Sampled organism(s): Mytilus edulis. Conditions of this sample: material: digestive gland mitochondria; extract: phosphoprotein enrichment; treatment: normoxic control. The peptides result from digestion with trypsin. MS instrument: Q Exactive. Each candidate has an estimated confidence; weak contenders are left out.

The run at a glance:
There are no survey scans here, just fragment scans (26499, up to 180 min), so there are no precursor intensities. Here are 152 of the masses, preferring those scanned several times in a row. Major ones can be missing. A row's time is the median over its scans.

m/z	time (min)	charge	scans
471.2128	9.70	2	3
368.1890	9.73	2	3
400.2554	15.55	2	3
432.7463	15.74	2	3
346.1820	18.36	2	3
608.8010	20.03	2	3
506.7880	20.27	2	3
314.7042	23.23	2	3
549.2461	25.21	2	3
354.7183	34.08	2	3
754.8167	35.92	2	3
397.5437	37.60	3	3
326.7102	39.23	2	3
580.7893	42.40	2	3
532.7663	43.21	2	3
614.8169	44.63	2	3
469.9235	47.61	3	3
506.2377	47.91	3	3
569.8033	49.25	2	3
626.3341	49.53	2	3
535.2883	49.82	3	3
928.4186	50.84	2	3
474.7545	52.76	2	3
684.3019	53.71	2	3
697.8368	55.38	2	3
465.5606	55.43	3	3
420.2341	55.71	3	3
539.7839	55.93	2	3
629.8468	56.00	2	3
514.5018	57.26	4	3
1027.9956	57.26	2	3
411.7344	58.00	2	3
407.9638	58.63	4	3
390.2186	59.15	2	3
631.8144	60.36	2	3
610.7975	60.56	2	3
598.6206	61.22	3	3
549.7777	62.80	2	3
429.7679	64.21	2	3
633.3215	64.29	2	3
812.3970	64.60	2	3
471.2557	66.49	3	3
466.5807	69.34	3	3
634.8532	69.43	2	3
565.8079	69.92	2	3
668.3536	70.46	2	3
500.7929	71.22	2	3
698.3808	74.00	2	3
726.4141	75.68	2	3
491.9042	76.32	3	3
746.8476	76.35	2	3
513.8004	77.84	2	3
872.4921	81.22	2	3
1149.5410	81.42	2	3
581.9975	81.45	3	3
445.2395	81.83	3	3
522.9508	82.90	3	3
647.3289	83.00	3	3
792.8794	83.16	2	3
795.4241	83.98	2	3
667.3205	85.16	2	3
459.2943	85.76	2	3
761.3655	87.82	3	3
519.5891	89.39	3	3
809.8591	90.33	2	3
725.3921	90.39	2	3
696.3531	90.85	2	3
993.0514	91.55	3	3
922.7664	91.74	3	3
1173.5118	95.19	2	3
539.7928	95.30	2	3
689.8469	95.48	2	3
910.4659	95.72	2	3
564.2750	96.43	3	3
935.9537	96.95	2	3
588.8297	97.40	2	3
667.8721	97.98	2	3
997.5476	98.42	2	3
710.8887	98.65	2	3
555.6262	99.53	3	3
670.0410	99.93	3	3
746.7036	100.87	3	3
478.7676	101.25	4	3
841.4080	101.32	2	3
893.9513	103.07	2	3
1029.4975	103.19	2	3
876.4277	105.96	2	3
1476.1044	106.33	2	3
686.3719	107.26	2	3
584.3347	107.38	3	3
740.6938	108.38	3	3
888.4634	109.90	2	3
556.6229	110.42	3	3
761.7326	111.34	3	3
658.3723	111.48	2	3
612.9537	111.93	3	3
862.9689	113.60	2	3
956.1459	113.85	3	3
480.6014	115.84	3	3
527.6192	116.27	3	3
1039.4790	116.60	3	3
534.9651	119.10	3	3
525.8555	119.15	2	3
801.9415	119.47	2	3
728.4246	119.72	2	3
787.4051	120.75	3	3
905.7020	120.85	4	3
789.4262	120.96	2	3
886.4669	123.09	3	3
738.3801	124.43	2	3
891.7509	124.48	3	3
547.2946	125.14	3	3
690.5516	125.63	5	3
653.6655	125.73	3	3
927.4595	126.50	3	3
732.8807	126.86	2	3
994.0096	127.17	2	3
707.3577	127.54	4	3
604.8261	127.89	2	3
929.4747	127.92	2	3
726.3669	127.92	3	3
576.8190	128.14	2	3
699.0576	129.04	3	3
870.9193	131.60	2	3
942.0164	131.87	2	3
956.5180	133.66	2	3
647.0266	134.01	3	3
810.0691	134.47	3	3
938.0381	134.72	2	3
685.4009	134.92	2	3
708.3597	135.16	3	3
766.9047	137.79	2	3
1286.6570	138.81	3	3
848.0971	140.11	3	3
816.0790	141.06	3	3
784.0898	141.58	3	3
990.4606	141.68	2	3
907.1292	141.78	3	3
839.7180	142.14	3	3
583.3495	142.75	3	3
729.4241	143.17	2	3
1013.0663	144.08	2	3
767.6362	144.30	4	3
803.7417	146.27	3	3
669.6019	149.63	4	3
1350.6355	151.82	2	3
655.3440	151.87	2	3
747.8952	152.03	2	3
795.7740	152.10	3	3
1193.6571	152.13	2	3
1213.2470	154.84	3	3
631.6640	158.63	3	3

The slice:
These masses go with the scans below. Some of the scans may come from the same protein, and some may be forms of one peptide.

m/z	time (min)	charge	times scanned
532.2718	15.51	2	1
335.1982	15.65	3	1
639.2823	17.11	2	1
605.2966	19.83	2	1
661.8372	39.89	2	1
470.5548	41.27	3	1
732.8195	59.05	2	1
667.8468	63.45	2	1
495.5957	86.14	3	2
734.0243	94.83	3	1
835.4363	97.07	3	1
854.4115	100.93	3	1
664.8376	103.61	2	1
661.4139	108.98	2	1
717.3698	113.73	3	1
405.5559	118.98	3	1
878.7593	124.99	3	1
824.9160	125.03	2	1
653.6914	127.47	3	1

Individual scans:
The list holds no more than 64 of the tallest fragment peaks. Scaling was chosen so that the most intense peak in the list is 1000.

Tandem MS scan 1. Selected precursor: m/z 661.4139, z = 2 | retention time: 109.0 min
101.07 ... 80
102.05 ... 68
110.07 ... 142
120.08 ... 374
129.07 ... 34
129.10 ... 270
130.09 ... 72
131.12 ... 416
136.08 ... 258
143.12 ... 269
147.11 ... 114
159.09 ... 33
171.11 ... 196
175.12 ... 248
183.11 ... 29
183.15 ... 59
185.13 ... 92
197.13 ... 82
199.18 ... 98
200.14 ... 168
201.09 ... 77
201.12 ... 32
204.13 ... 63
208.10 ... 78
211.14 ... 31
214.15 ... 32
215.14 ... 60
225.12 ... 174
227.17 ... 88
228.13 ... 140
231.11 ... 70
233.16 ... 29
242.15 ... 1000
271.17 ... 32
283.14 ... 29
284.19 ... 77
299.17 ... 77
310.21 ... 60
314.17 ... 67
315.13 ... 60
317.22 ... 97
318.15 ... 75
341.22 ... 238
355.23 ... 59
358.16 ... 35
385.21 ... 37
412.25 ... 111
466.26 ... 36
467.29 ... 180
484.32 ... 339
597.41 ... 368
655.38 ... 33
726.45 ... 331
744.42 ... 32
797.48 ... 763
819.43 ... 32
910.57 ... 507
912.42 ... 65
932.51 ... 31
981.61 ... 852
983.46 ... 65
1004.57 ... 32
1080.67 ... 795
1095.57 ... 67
Assigned peaks: y1 175.12; y4 484.32; y5 597.41; y6 726.45; y7 797.48; y8 910.57; y9 981.61; y10 1080.67; b2 242.15; b3 341.22; b4 412.25; y2-NH3 271.17; y4-NH3 467.29; b2-NH3 225.12; a2 214.15; VA-CO internal 143.12; VA internal 171.11; IP-CO internal 183.15; AL internal 185.13; PV internal 197.13; QV-CO internal 200.14; AE internal 201.09; IP internal 211.14; QV internal 228.13; VAL internal 284.19; QVA internal 299.17; IPV internal 310.21; LAE internal 314.17; VALA internal 355.23; ALAE internal 385.21; Imm-Q 101.07; Imm-E 102.05
ID: LQVALAEIPVIR
Posterior probability: 99%

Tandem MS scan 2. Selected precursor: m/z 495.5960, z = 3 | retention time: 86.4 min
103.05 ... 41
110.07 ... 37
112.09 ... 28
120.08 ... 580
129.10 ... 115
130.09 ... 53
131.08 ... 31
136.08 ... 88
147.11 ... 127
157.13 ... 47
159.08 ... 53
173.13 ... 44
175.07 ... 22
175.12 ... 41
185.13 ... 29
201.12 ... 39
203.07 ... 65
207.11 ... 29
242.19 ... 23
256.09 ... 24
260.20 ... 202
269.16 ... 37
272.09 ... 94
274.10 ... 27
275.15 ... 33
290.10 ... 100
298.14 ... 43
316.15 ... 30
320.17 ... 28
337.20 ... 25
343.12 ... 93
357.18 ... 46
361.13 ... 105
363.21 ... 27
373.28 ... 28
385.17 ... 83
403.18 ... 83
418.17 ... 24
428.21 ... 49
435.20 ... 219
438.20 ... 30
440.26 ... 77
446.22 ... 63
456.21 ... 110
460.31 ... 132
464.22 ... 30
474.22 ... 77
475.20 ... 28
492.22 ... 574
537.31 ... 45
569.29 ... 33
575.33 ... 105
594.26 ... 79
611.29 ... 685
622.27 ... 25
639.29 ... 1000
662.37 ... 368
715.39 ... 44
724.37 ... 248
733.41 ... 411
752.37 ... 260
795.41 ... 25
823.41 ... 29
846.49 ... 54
Assigned peaks: y1 147.11; y2 260.20; y3 373.28; y4 460.31; y5 575.33; y6 662.37; y7 733.41; y8 846.49; b2 320.17; b3 435.20; b4 492.22; b5 639.29; b6 752.37; b7 823.41; y1-H2O 129.10; y1-NH3 130.09; y2-H2O 242.19; y7-H2O 715.39; b3-NH3 418.17; b5-NH3 622.27; a4 464.22; a5 611.29; a6 724.37; a7 795.41; AS-CO internal 131.08; LA-CO internal 157.13; AS internal 159.08; SI-CO internal 173.13; SD-CO internal 175.07; LA internal 185.13; SI internal 201.12; SD internal 203.07; ASD-H2O internal 256.09; SDS-H2O internal 272.09; ASD internal 274.10; SDS internal 290.10; DSI-H2O internal 298.14; DSI internal 316.15; ASDS internal 361.13; SDSI internal 403.18; Imm-R-NH3 112.09; Imm-F 120.08; Imm-Y 136.08
ID: RYDGFLASDSIIK
Posterior probability: 99%

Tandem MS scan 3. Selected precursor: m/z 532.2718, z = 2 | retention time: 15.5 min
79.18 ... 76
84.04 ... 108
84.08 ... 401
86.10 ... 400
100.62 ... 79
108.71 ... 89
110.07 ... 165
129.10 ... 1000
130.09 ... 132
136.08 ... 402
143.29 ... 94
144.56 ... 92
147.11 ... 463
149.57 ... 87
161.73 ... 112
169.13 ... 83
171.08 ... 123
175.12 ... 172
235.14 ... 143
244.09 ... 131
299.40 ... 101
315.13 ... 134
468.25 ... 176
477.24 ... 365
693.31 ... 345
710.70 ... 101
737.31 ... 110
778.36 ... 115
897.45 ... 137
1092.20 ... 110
Assigned peaks: -
ID: unidentified

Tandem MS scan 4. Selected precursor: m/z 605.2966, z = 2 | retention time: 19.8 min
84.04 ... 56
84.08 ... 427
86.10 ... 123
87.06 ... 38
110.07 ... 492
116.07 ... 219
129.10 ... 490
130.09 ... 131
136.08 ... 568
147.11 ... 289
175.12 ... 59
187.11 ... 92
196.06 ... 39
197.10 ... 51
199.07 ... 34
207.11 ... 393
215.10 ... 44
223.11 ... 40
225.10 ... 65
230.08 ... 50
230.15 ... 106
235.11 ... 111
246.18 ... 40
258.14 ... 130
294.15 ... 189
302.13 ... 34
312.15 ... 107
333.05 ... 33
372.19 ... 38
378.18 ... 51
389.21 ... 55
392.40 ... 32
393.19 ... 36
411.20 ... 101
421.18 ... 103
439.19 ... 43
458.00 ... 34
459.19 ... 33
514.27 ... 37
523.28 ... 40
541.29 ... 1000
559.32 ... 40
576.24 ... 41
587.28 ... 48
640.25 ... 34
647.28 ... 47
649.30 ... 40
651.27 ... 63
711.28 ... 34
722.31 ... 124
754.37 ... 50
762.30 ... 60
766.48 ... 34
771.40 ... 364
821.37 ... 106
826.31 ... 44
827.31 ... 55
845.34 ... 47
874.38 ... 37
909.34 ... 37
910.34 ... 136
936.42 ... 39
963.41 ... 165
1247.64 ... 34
Assigned peaks: y1 147.11; y3 389.21; y5 559.32; y7 771.40; b2 215.10; b3 302.13; b4 439.19; b6 651.27; b7 722.31; b8 821.37; b8^2 411.20; y1-H2O 129.10; y1-NH3 130.09; y2-NH3 258.14; y3-NH3 372.19; y7-NH3 754.37; b4-H2O 421.18; a2 187.11; Imm-Q-NH3 84.04; Imm-K-NH3 84.08; Imm-N 87.06; Imm-H 110.07
ID: DVSHPDAVNQK
Posterior probability: 99%

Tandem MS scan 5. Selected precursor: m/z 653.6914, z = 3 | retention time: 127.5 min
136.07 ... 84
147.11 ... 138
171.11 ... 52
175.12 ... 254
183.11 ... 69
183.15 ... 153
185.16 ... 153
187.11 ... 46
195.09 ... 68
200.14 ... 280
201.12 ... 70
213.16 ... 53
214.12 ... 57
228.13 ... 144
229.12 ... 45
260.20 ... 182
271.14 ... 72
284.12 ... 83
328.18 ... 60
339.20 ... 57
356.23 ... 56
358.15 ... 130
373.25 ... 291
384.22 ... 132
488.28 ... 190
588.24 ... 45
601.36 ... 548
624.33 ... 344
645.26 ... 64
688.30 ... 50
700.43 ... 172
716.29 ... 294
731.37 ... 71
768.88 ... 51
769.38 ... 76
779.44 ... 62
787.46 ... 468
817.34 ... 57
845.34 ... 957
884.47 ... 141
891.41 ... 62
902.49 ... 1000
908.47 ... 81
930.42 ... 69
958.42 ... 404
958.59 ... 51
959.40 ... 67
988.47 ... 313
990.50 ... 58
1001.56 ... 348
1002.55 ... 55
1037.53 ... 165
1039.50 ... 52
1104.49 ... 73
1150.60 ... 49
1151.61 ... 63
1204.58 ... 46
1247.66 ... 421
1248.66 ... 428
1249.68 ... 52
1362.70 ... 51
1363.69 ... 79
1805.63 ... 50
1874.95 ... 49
Assigned peaks: y1 147.11; y2 260.20; y6 779.44; y7 908.47; y8 1037.53; y9 1150.60; y10 1247.66; y10^2 624.33; y11 1362.70; y12^2 731.37; b2 171.11; b4 384.22; a4 356.23; y9 iso1 1151.61; y10 iso1 1248.66; y11 iso1 1363.69
ID: LGVNIVDPLEEFRTDIK via the M+1 peak
Posterior probability: 99%

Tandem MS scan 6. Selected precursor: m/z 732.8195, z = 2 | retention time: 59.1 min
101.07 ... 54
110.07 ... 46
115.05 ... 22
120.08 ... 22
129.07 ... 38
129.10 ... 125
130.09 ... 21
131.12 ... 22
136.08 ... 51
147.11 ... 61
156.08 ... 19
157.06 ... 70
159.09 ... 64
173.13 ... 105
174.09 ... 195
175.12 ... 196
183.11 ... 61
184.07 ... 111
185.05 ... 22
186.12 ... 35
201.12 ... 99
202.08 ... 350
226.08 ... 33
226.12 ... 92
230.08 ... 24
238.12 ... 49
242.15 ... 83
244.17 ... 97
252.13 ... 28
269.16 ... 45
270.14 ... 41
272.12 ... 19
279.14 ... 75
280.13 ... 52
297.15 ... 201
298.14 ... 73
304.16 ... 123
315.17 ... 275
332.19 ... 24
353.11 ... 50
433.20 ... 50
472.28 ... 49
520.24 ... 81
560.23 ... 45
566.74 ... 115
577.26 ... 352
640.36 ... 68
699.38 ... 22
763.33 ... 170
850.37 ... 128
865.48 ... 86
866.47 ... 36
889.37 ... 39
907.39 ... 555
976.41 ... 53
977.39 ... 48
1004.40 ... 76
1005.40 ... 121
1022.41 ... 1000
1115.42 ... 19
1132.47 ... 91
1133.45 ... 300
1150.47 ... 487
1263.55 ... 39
Assigned peaks: -
ID: not identified

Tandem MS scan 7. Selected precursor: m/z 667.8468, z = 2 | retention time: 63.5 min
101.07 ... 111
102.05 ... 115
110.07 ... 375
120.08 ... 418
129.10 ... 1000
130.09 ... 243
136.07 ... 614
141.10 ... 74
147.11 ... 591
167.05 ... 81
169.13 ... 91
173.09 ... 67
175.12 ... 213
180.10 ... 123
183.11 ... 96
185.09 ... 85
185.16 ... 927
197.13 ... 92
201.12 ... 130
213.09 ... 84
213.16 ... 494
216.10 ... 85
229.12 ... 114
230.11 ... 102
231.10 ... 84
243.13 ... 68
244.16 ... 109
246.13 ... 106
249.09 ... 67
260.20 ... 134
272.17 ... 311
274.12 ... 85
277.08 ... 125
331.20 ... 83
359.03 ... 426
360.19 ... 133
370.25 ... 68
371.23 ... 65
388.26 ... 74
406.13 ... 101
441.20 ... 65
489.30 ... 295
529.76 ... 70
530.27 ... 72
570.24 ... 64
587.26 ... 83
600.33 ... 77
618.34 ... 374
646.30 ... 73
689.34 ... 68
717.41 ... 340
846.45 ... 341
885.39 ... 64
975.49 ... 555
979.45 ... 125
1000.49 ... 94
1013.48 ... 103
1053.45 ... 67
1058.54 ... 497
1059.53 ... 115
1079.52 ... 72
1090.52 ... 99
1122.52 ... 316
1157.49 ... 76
Assigned peaks: y1 147.11; y2 260.20; y3 388.26; y4 489.30; y5 618.34; y6 717.41; y7 846.45; y8 975.49; y9 1122.52; b2 213.16; b3 360.19; y1-H2O 129.10; y1-NH3 130.09; y3-H2O 370.25; y3-NH3 371.23; y5-H2O 600.33; y9-CH4SO 1058.54; a2 185.16; M(ox)EE internal 406.13; Imm-Q 101.07; Imm-E 102.05
ID: VIM(ox)EEVETQLK
Posterior probability: 99%

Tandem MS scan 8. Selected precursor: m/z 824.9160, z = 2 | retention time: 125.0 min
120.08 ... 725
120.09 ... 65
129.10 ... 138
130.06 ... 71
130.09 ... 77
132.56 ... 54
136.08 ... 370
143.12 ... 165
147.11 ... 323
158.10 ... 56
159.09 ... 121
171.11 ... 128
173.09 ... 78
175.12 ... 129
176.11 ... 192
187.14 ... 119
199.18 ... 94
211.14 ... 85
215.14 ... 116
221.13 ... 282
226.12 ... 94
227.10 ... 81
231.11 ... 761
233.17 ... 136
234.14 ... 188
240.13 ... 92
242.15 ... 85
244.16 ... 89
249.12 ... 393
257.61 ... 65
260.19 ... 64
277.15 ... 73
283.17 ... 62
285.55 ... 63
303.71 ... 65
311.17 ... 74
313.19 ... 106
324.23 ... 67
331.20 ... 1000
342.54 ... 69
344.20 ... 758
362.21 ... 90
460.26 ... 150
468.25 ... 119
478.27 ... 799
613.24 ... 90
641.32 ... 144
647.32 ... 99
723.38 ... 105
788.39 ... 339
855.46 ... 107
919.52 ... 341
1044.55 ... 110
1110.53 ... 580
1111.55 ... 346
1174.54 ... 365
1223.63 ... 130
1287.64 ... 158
Assigned peaks: y1 147.11; y2 234.14; y3 331.20; y4 478.27; y5 641.32; y7 855.46; y10 1174.54; y11 1287.64; b2 249.12; b3 362.21; y1-H2O 129.10; y1-NH3 130.09; y3-H2O 313.19; y11-CH4SO 1223.63; b2-H2O 231.11; b3-H2O 344.20; a2 221.13; LG-CO internal 143.12; LG internal 171.11; TL-CO internal 187.14; TL internal 215.14; LY internal 277.15; Imm-F 120.08; Imm-Y 136.08
ID: FTLLGM(ox)DTLYFPSK
Posterior probability: 99%

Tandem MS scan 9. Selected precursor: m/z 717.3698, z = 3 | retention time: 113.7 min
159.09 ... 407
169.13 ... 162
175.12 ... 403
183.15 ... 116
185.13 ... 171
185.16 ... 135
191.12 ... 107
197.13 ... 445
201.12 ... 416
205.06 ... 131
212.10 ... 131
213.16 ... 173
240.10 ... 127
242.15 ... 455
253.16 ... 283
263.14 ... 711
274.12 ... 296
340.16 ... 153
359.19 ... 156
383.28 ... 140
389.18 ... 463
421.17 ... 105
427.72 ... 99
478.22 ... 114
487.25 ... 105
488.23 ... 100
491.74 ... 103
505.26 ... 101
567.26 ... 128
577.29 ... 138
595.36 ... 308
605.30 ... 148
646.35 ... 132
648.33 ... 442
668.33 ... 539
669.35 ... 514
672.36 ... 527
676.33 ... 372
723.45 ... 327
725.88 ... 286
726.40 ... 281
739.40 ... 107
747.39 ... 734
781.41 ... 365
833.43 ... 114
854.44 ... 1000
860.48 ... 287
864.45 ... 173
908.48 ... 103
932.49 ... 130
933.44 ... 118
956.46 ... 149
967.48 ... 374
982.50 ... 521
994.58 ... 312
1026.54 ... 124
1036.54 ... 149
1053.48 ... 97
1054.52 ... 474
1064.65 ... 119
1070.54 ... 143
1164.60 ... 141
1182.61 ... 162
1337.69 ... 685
Assigned peaks: y4 505.26; y5 668.33; y6 781.41; y7 967.48; y8 1054.52; y10^2 648.33; b3 383.28; b5 595.36; b7 739.40; b8 854.44; b8^2 427.72; b9 982.50; b9^2 491.74; b11 1182.61; y3-H2O 359.19; y4-H2O 487.25; y4-NH3 488.23; b2-NH3 253.16; b11-H2O 1164.60; b12-NH3^2 676.33; YQE internal 421.17; Imm-W 159.09
ID: LRIPDSGDQLSWLYQETK via the M+1 peak
Posterior probability: 99%

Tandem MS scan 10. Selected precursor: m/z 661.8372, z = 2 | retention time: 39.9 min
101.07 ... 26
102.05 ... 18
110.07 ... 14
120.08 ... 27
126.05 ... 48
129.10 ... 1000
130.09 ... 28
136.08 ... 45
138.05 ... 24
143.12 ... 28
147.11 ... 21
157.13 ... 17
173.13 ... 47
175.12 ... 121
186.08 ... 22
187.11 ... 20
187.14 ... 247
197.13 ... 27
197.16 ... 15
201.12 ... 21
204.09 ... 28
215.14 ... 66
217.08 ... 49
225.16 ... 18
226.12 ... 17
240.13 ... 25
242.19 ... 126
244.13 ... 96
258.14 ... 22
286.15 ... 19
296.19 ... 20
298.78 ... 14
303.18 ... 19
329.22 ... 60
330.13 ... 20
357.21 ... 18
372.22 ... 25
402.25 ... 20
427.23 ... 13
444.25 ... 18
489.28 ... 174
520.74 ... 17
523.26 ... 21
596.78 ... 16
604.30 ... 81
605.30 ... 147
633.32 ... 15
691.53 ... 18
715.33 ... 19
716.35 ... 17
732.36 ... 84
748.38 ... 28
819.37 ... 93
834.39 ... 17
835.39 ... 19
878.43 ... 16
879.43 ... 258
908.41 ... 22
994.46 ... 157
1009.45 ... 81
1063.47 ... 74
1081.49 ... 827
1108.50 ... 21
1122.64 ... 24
Assigned peaks: y1 175.12; y2 303.18; y3 402.25; y4 489.28; y5 604.30; y6 732.36; y7 879.43; y8 994.46; y9 1081.49; y10^2 605.30; b2 242.19; b3 329.22; b4 444.25; b7 834.39; y2-NH3 286.15; y6-NH3 715.33; y9-H2O 1063.47; y10-NH3^2 596.78; b2-NH3 225.16; SV internal 187.11; Imm-Q 101.07; Imm-F 120.08
ID: LKSDFQDSVQR
Posterior probability: 99%

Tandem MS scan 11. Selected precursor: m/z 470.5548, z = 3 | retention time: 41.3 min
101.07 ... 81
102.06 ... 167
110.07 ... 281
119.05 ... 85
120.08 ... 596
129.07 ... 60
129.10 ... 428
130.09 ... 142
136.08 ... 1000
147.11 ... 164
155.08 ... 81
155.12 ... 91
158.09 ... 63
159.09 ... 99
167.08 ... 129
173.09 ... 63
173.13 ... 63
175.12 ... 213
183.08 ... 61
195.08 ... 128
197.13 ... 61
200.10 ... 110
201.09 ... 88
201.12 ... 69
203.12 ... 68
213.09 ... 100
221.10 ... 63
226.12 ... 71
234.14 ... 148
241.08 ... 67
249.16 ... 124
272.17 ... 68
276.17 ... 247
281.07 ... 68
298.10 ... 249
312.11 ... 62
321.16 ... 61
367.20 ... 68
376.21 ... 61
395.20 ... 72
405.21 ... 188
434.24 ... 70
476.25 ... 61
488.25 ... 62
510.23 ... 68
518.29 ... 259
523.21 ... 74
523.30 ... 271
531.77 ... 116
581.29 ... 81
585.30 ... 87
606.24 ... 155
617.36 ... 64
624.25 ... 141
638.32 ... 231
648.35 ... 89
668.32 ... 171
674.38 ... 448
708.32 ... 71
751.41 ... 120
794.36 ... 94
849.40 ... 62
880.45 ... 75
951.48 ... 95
Assigned peaks: y1 147.11; y2 234.14; y7 849.40; y1-H2O 129.10; y1-NH3 130.09; a2 249.16; Imm-Q 101.07; Imm-H 110.07; Imm-Y 136.08; Imm-W 159.09
ID: YIM(ox)HSQDWVSK
Posterior probability: 90%
Another precursor seems to contribute: C(cam)HPQTIGVIETR [z=3] - y1 175.12; y2 276.17; b2 298.10; y3 405.21; y4 518.29; b4 523.21; y5 617.36; y6 674.38; b7 794.36

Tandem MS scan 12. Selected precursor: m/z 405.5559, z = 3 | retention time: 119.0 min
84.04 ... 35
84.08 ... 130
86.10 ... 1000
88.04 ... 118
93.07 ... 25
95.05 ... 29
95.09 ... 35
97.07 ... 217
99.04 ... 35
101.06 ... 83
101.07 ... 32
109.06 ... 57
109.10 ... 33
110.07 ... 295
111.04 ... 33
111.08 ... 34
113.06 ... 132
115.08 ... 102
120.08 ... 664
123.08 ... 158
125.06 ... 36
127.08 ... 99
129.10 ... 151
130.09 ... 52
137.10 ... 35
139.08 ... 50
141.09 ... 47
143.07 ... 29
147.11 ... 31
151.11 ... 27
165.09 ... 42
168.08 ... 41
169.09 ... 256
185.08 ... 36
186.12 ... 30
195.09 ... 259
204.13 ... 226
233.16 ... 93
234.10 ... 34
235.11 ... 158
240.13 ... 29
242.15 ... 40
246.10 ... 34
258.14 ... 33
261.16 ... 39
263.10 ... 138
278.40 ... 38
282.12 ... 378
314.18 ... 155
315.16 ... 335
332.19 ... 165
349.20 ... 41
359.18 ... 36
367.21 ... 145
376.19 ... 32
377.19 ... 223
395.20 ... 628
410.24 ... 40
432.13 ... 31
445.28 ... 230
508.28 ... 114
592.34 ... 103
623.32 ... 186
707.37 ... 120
Assigned peaks: y1 147.11; y2 204.13; y3 332.19; y4 445.28; y5 592.34; y6 707.37; b2 195.09; b3 282.12; b4 395.20; b5 508.28; b6 623.32; y1-H2O 129.10; y1-NH3 130.09; y2-H2O 186.12; y3-H2O 314.18; y3-NH3 315.16; b4-H2O 377.19; a4 367.21; FL-CO internal 233.16; DF-CO internal 235.11; LQ internal 242.15; FL internal 261.16; DF internal 263.10; LDF internal 376.19; Imm-Q-NH3 84.04; Imm-K-NH3 84.08; Imm-L/I 86.10; Imm-D 88.04; Imm-Q 101.07; Imm-H 110.07; Imm-F 120.08
ID: HGSLLDFLQGK
Posterior probability: 99%

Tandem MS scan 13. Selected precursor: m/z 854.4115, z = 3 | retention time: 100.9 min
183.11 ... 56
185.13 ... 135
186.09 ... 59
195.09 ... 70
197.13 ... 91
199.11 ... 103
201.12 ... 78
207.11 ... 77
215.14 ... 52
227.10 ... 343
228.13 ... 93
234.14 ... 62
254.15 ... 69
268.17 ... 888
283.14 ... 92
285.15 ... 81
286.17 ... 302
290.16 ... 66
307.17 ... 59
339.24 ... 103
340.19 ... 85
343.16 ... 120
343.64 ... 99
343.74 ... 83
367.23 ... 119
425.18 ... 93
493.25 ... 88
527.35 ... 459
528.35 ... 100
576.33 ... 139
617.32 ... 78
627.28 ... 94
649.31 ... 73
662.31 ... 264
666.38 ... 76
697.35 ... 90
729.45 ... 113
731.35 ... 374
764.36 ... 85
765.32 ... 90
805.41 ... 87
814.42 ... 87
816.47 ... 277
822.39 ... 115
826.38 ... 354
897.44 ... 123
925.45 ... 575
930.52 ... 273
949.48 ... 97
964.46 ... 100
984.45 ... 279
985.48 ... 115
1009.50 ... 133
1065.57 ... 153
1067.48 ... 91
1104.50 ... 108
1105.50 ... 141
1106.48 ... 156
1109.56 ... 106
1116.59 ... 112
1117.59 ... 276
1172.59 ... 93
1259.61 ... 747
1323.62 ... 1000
Assigned peaks: y5 527.35; y7 729.45; y8 816.47; y9 930.52; y10 1116.59; b5 493.25; b7 697.35; b8 826.38; b9 925.45; b12^2 649.31; b3-H2O 290.16; PVA internal 268.17; y10 iso1 1117.59
ID: IGHGQFGEVWEGM(ox)WNSTTPVAIK via the M+1 peak
Posterior probability: 75%
Lower-ranked matches: IGHGQFGEVWEGM(ox)WN(deam)STTPVAIK 10%

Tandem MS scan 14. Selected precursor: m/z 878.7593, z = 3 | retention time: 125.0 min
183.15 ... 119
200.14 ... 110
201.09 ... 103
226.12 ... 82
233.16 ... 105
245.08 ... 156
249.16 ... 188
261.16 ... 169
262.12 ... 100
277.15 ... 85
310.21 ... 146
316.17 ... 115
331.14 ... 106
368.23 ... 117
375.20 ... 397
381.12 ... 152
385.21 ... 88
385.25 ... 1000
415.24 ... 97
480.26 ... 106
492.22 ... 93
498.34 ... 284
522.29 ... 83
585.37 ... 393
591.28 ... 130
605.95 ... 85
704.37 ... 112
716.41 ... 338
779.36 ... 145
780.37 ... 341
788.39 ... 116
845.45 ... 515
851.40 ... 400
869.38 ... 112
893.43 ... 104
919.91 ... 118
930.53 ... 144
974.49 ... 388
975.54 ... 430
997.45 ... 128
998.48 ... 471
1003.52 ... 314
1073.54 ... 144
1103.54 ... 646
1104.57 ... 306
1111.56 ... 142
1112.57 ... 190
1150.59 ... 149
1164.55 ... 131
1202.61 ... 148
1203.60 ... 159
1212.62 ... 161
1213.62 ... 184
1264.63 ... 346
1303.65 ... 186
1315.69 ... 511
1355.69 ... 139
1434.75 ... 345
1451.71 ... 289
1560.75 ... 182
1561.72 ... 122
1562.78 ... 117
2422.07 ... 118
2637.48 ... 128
Assigned peaks: y3 385.25; y4 498.34; y5 585.37; y6 716.41; y8 974.49; y9 1103.54; y10 1202.61; y11 1303.65; y13 1560.75; b2 261.16; b3 375.20; b8 845.45; b10 1073.54; y3-NH3 368.23; a2 233.16
ID: LFNISGNVNNPC(cam)TVEEEMSIPLR via the M+1 peak
Posterior probability: 90%

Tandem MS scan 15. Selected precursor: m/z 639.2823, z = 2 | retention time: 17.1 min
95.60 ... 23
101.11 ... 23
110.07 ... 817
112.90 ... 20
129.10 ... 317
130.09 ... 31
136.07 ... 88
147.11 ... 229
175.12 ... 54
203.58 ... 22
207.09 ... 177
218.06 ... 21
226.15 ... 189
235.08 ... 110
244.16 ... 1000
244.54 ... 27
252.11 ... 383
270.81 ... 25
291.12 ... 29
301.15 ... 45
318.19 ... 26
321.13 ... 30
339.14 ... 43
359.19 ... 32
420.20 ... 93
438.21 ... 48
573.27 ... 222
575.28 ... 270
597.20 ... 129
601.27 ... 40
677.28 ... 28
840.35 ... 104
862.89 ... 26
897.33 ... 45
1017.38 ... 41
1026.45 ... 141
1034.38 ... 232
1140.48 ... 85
Assigned peaks: y1 147.11; y2 244.16; y3 359.19; y6 677.28; y7 840.35; y9 1026.45; y10 1140.48; b2 252.11; b3 339.14; b4 438.21; b5 601.27; b9 1034.38; y1-H2O 129.10; y1-NH3 130.09; y2-H2O 226.15; b2-NH3 235.08; b3-H2O 321.13; b4-H2O 420.20; b9-NH3 1017.38; a5 573.27; GC(cam) internal 218.06; NSV internal 301.15; Imm-K 101.11; Imm-H 110.07; Imm-Y 136.07
ID: HNSVYGC(cam)TDPK
Posterior probability: 99%

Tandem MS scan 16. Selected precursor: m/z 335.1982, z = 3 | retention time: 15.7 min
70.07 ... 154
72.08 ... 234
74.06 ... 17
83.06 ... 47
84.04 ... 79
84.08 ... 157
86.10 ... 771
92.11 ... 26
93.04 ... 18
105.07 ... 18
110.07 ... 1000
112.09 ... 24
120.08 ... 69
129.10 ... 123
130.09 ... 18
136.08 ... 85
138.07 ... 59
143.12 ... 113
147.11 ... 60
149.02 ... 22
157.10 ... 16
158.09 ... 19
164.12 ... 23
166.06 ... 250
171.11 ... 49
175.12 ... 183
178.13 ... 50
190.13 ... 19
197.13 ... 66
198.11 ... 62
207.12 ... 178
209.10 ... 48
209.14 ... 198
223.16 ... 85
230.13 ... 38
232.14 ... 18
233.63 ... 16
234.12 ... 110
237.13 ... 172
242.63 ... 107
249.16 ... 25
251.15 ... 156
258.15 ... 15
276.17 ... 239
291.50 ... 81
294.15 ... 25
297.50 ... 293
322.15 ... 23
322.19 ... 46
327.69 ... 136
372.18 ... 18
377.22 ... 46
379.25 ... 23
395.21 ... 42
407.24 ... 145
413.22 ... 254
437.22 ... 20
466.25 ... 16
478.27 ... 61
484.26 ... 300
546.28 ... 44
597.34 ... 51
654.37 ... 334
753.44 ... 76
Assigned peaks: y1 175.12; y2 276.17; y3 413.22; y3^2 207.12; y4 484.26; y4^2 242.63; y5 597.34; y6 654.37; y6^2 327.69; y7 753.44; y7^2 377.22; y8^3 297.50; b2 251.15; b4 407.24; y1-NH3 158.09; y2-H2O 258.15; y3-H2O 395.21; y3-H2O^2 198.11; y4-H2O 466.25; y4-H2O^2 233.63; y4-NH3^2 234.12; a2 223.16; a4 379.25; VG-CO internal 129.10; GI-CO internal 143.12; VG internal 157.10; GI internal 171.11; AH internal 209.10; HV-CO internal 209.14; HV internal 237.13; HVG internal 294.15; IAH internal 322.19; Imm-V 72.08; Imm-T 74.06; Imm-L/I 86.10; Imm-H 110.07; Imm-R-NH3 112.09
ID: IHVGIAHTR
Posterior probability: 99%

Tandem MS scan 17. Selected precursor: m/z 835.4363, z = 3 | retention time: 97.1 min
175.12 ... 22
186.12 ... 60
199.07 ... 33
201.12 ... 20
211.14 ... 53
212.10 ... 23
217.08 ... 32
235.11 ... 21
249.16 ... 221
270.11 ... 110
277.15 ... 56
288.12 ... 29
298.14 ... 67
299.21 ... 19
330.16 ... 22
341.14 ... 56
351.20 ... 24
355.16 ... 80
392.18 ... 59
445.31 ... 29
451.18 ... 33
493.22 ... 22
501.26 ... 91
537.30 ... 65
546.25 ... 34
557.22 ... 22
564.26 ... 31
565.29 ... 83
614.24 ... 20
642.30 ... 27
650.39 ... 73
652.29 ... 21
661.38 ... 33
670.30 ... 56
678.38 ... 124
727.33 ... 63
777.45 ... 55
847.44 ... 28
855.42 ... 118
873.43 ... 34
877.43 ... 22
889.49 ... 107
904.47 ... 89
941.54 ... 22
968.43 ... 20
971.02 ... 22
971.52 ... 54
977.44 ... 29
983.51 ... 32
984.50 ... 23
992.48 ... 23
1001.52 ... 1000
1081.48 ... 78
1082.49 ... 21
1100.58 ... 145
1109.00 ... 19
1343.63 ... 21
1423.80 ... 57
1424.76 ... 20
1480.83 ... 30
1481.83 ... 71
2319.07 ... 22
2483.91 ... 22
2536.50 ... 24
Assigned peaks: y4 445.31; y6 661.38; y8 847.44; y9 904.47; y10 1001.52; y10^2 501.26; y11 1100.58; y14 1423.80; y15 1480.83; y18^2 889.49; y19^2 971.02; b2 277.15; b3 392.18; b4 493.22; b5 564.26; b6 727.33; b10 1081.48; y10-H2O 983.51; y10-NH3 984.50; b5-H2O 546.25; a2 249.16; GK internal 186.12; DT-H2O internal 199.07; PL internal 211.14; PGG internal 212.10; DT internal 217.08; AY internal 235.11; DTA-H2O internal 270.11; DTA internal 288.12; PAE internal 298.14; LGK internal 299.21; IDT internal 330.16; PGGE internal 341.14; PAEG internal 355.16; DTAY internal 451.18; PGGESE internal 557.22; PAEGPL internal 565.29
ID: YIDTAYPAEGPLLVPGGESELGKK
Posterior probability: 99%

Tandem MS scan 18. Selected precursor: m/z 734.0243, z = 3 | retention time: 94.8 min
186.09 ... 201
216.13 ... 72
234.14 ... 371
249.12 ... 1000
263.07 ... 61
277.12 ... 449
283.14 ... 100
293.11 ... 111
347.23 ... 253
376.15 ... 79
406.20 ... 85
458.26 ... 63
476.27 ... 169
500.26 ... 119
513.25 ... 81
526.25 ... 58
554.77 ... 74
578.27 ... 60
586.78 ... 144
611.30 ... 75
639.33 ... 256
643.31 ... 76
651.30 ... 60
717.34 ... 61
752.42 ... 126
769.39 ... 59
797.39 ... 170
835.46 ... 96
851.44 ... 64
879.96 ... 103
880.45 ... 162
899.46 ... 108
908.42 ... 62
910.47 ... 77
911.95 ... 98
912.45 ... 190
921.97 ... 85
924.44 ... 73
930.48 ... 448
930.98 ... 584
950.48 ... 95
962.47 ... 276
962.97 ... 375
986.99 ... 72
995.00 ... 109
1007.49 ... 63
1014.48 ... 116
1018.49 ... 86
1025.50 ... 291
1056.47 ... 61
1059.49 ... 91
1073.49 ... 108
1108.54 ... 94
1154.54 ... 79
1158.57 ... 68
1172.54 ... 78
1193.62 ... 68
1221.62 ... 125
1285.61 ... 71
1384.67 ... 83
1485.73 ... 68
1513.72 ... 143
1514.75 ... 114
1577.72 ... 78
Assigned peaks: y2 234.14; y3 347.23; y4 476.27; y5 639.33; y6 752.42; y7 899.46; y8 1014.48; y16^2 911.95; y17^2 962.47; b2 277.12; b10 1073.49; b12^2 651.30; y2-H2O 216.13; y4-H2O 458.26; y7-CH4SO 835.46; y8-CH4SO 950.48; y16-CH4SO^2 879.96; y17-CH4SO^2 930.48; b10-NH3 1056.47; b18-H2O^2 1018.49; a2 249.12; IDM(ox) internal 376.15; LYE internal 406.20; PAEID internal 526.25; y16^2 iso1 912.45; y17-CH4SO^2 iso1 930.98; y17^2 iso1 962.97
ID: FETGNARPAEIDM(ox)LYELSK
Posterior probability: 99%

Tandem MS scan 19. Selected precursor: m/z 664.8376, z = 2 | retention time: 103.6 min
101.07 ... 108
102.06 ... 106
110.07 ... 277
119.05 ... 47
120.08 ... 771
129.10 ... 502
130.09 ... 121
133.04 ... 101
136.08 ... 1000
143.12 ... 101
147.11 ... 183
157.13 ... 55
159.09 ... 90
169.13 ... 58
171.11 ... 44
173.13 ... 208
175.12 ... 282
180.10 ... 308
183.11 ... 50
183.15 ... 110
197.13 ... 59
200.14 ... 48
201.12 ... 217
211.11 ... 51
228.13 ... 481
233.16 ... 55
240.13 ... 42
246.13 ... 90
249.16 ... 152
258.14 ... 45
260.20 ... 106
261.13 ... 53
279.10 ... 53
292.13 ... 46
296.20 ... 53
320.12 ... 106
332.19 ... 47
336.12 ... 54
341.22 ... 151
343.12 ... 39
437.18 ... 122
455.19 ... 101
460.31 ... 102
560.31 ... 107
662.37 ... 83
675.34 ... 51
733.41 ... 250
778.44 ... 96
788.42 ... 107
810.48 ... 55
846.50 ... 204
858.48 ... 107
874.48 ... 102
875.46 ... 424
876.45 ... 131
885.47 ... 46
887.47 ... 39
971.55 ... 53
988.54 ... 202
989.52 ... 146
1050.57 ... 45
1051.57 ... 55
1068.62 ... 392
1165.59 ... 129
Compared with scan 2, this peptide measures about 156.11 Da lighter. The peaks in common include scan 2's y1, y2, y4, y6, y7 and y8. Shifted by that mass: that scan's b3 to 279.10 (b2 here), b4 to 336.12 (b3 here).
Assigned peaks: y1 147.11; y2 260.20; y4 460.31; y6 662.37; y7 733.41; y8 846.50; y10 1050.57; y11 1165.59; b2 279.10; b3 336.12; y1-H2O 129.10; y1-NH3 130.09; DGF internal 320.12; Imm-F 120.08; Imm-Y 136.08; y10 iso1 1051.57
ID: YDGFLASDSIIK
Posterior probability: 99%

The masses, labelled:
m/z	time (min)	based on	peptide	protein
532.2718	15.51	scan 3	unknown	-
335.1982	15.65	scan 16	IHVGIAHTR	glutamine--fructose-6-phosphate transaminase (isomerizing) (A0A8S3SJS4)
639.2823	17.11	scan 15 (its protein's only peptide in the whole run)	HNSVYGC(cam)TDPK	MACPF domain-containing protein (A0A8S3SBE6) (rests on one peptide)
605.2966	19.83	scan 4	DVSHPDAVNQK	GTP-binding protein 6 (A0A8S3S661)
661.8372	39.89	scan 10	LKSDFQDSVQR	STX7 (A0A8S3T341)
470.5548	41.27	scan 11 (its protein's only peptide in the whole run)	YIM(ox)HSQDWVSK	Uncharacterized protein (A0A8S3SII0) (rests on one peptide)
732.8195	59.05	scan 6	unknown	-
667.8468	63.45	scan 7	VIM(ox)EEVETQLK	GDAP1 (A0A8S3TGL8)
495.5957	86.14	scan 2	RYDGFLASDSIIK	RP-L10Ae (A0A8S3R1D1)
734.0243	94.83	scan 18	FETGNARPAEIDM(ox)LYELSK	NADH dehydrogenase [ubiquinone] flavoprotein 1, mitochondrial (A0A8S3TEM8)
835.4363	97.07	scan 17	YIDTAYPAEGPLLVPGGESELGKK	GDAP1 (A0A8S3TGL8)
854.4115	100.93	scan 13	IGHGQFGEVWEGM(ox)WNSTTPVAIK via the M+1 peak (uncertain)	Tyrosine-protein kinase (A0A8S3VDI7)
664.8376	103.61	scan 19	YDGFLASDSIIK	RP-L10Ae (A0A8S3R1D1)
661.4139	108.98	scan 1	LQVALAEIPVIR	GTP-binding protein 6 (A0A8S3S661)
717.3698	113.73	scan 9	LRIPDSGDQLSWLYQETK via the M+1 peak	GTP-binding protein 6 (A0A8S3S661)
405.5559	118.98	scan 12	HGSLLDFLQGK	Tyrosine-protein kinase (A0A8S3VDI7)
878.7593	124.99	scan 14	LFNISGNVNNPC(cam)TVEEEMSIPLR via the M+1 peak	NADH dehydrogenase [ubiquinone] flavoprotein 1, mitochondrial (A0A8S3TEM8)
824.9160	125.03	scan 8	FTLLGM(ox)DTLYFPSK	GDAP1 (A0A8S3TGL8)
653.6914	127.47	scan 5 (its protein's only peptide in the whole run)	LGVNIVDPLEEFRTDIK via the M+1 peak	Uncharacterized protein (A0A8S3SII0) (rests on one peptide)

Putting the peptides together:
- Scans 1, 4 and 9: 3 peptides of GTP-binding protein 6 (MEDL_26414, A0A8S3S661). These scans cover residues 314-325, 482-492 and 559-576 of its 621 residues.
- Scans 2 and 19: 2 peptides of RP-L10Ae (MEDL_15486, A0A8S3R1D1). These scans cover residues 50-62 of its 161 residues.
- Scans 5 and 11: 2 peptides of Uncharacterized protein (MEDL_34138, A0A8S3SII0). These scans cover residues 42-58 and 138-148 of its 160 residues.
- Scans 7, 8 and 17: 3 peptides of GDAP1 (MEDL_45447, A0A8S3TGL8). These scans cover residues 81-104, 199-209 and 243-256 of its 321 residues.
- Scans 12 and 13: 2 peptides of Tyrosine-protein kinase (MEDL_67357, A0A8S3VDI7). These scans cover residues 262-284 and 333-343 of its 523 residues.
- Scans 14 and 18: 2 peptides of NADH dehydrogenase [ubiquinone] flavoprotein 1, mitochondrial (MEDL_44865, A0A8S3TEM8). These scans cover residues 39-61 and 163-181 of its 227 residues.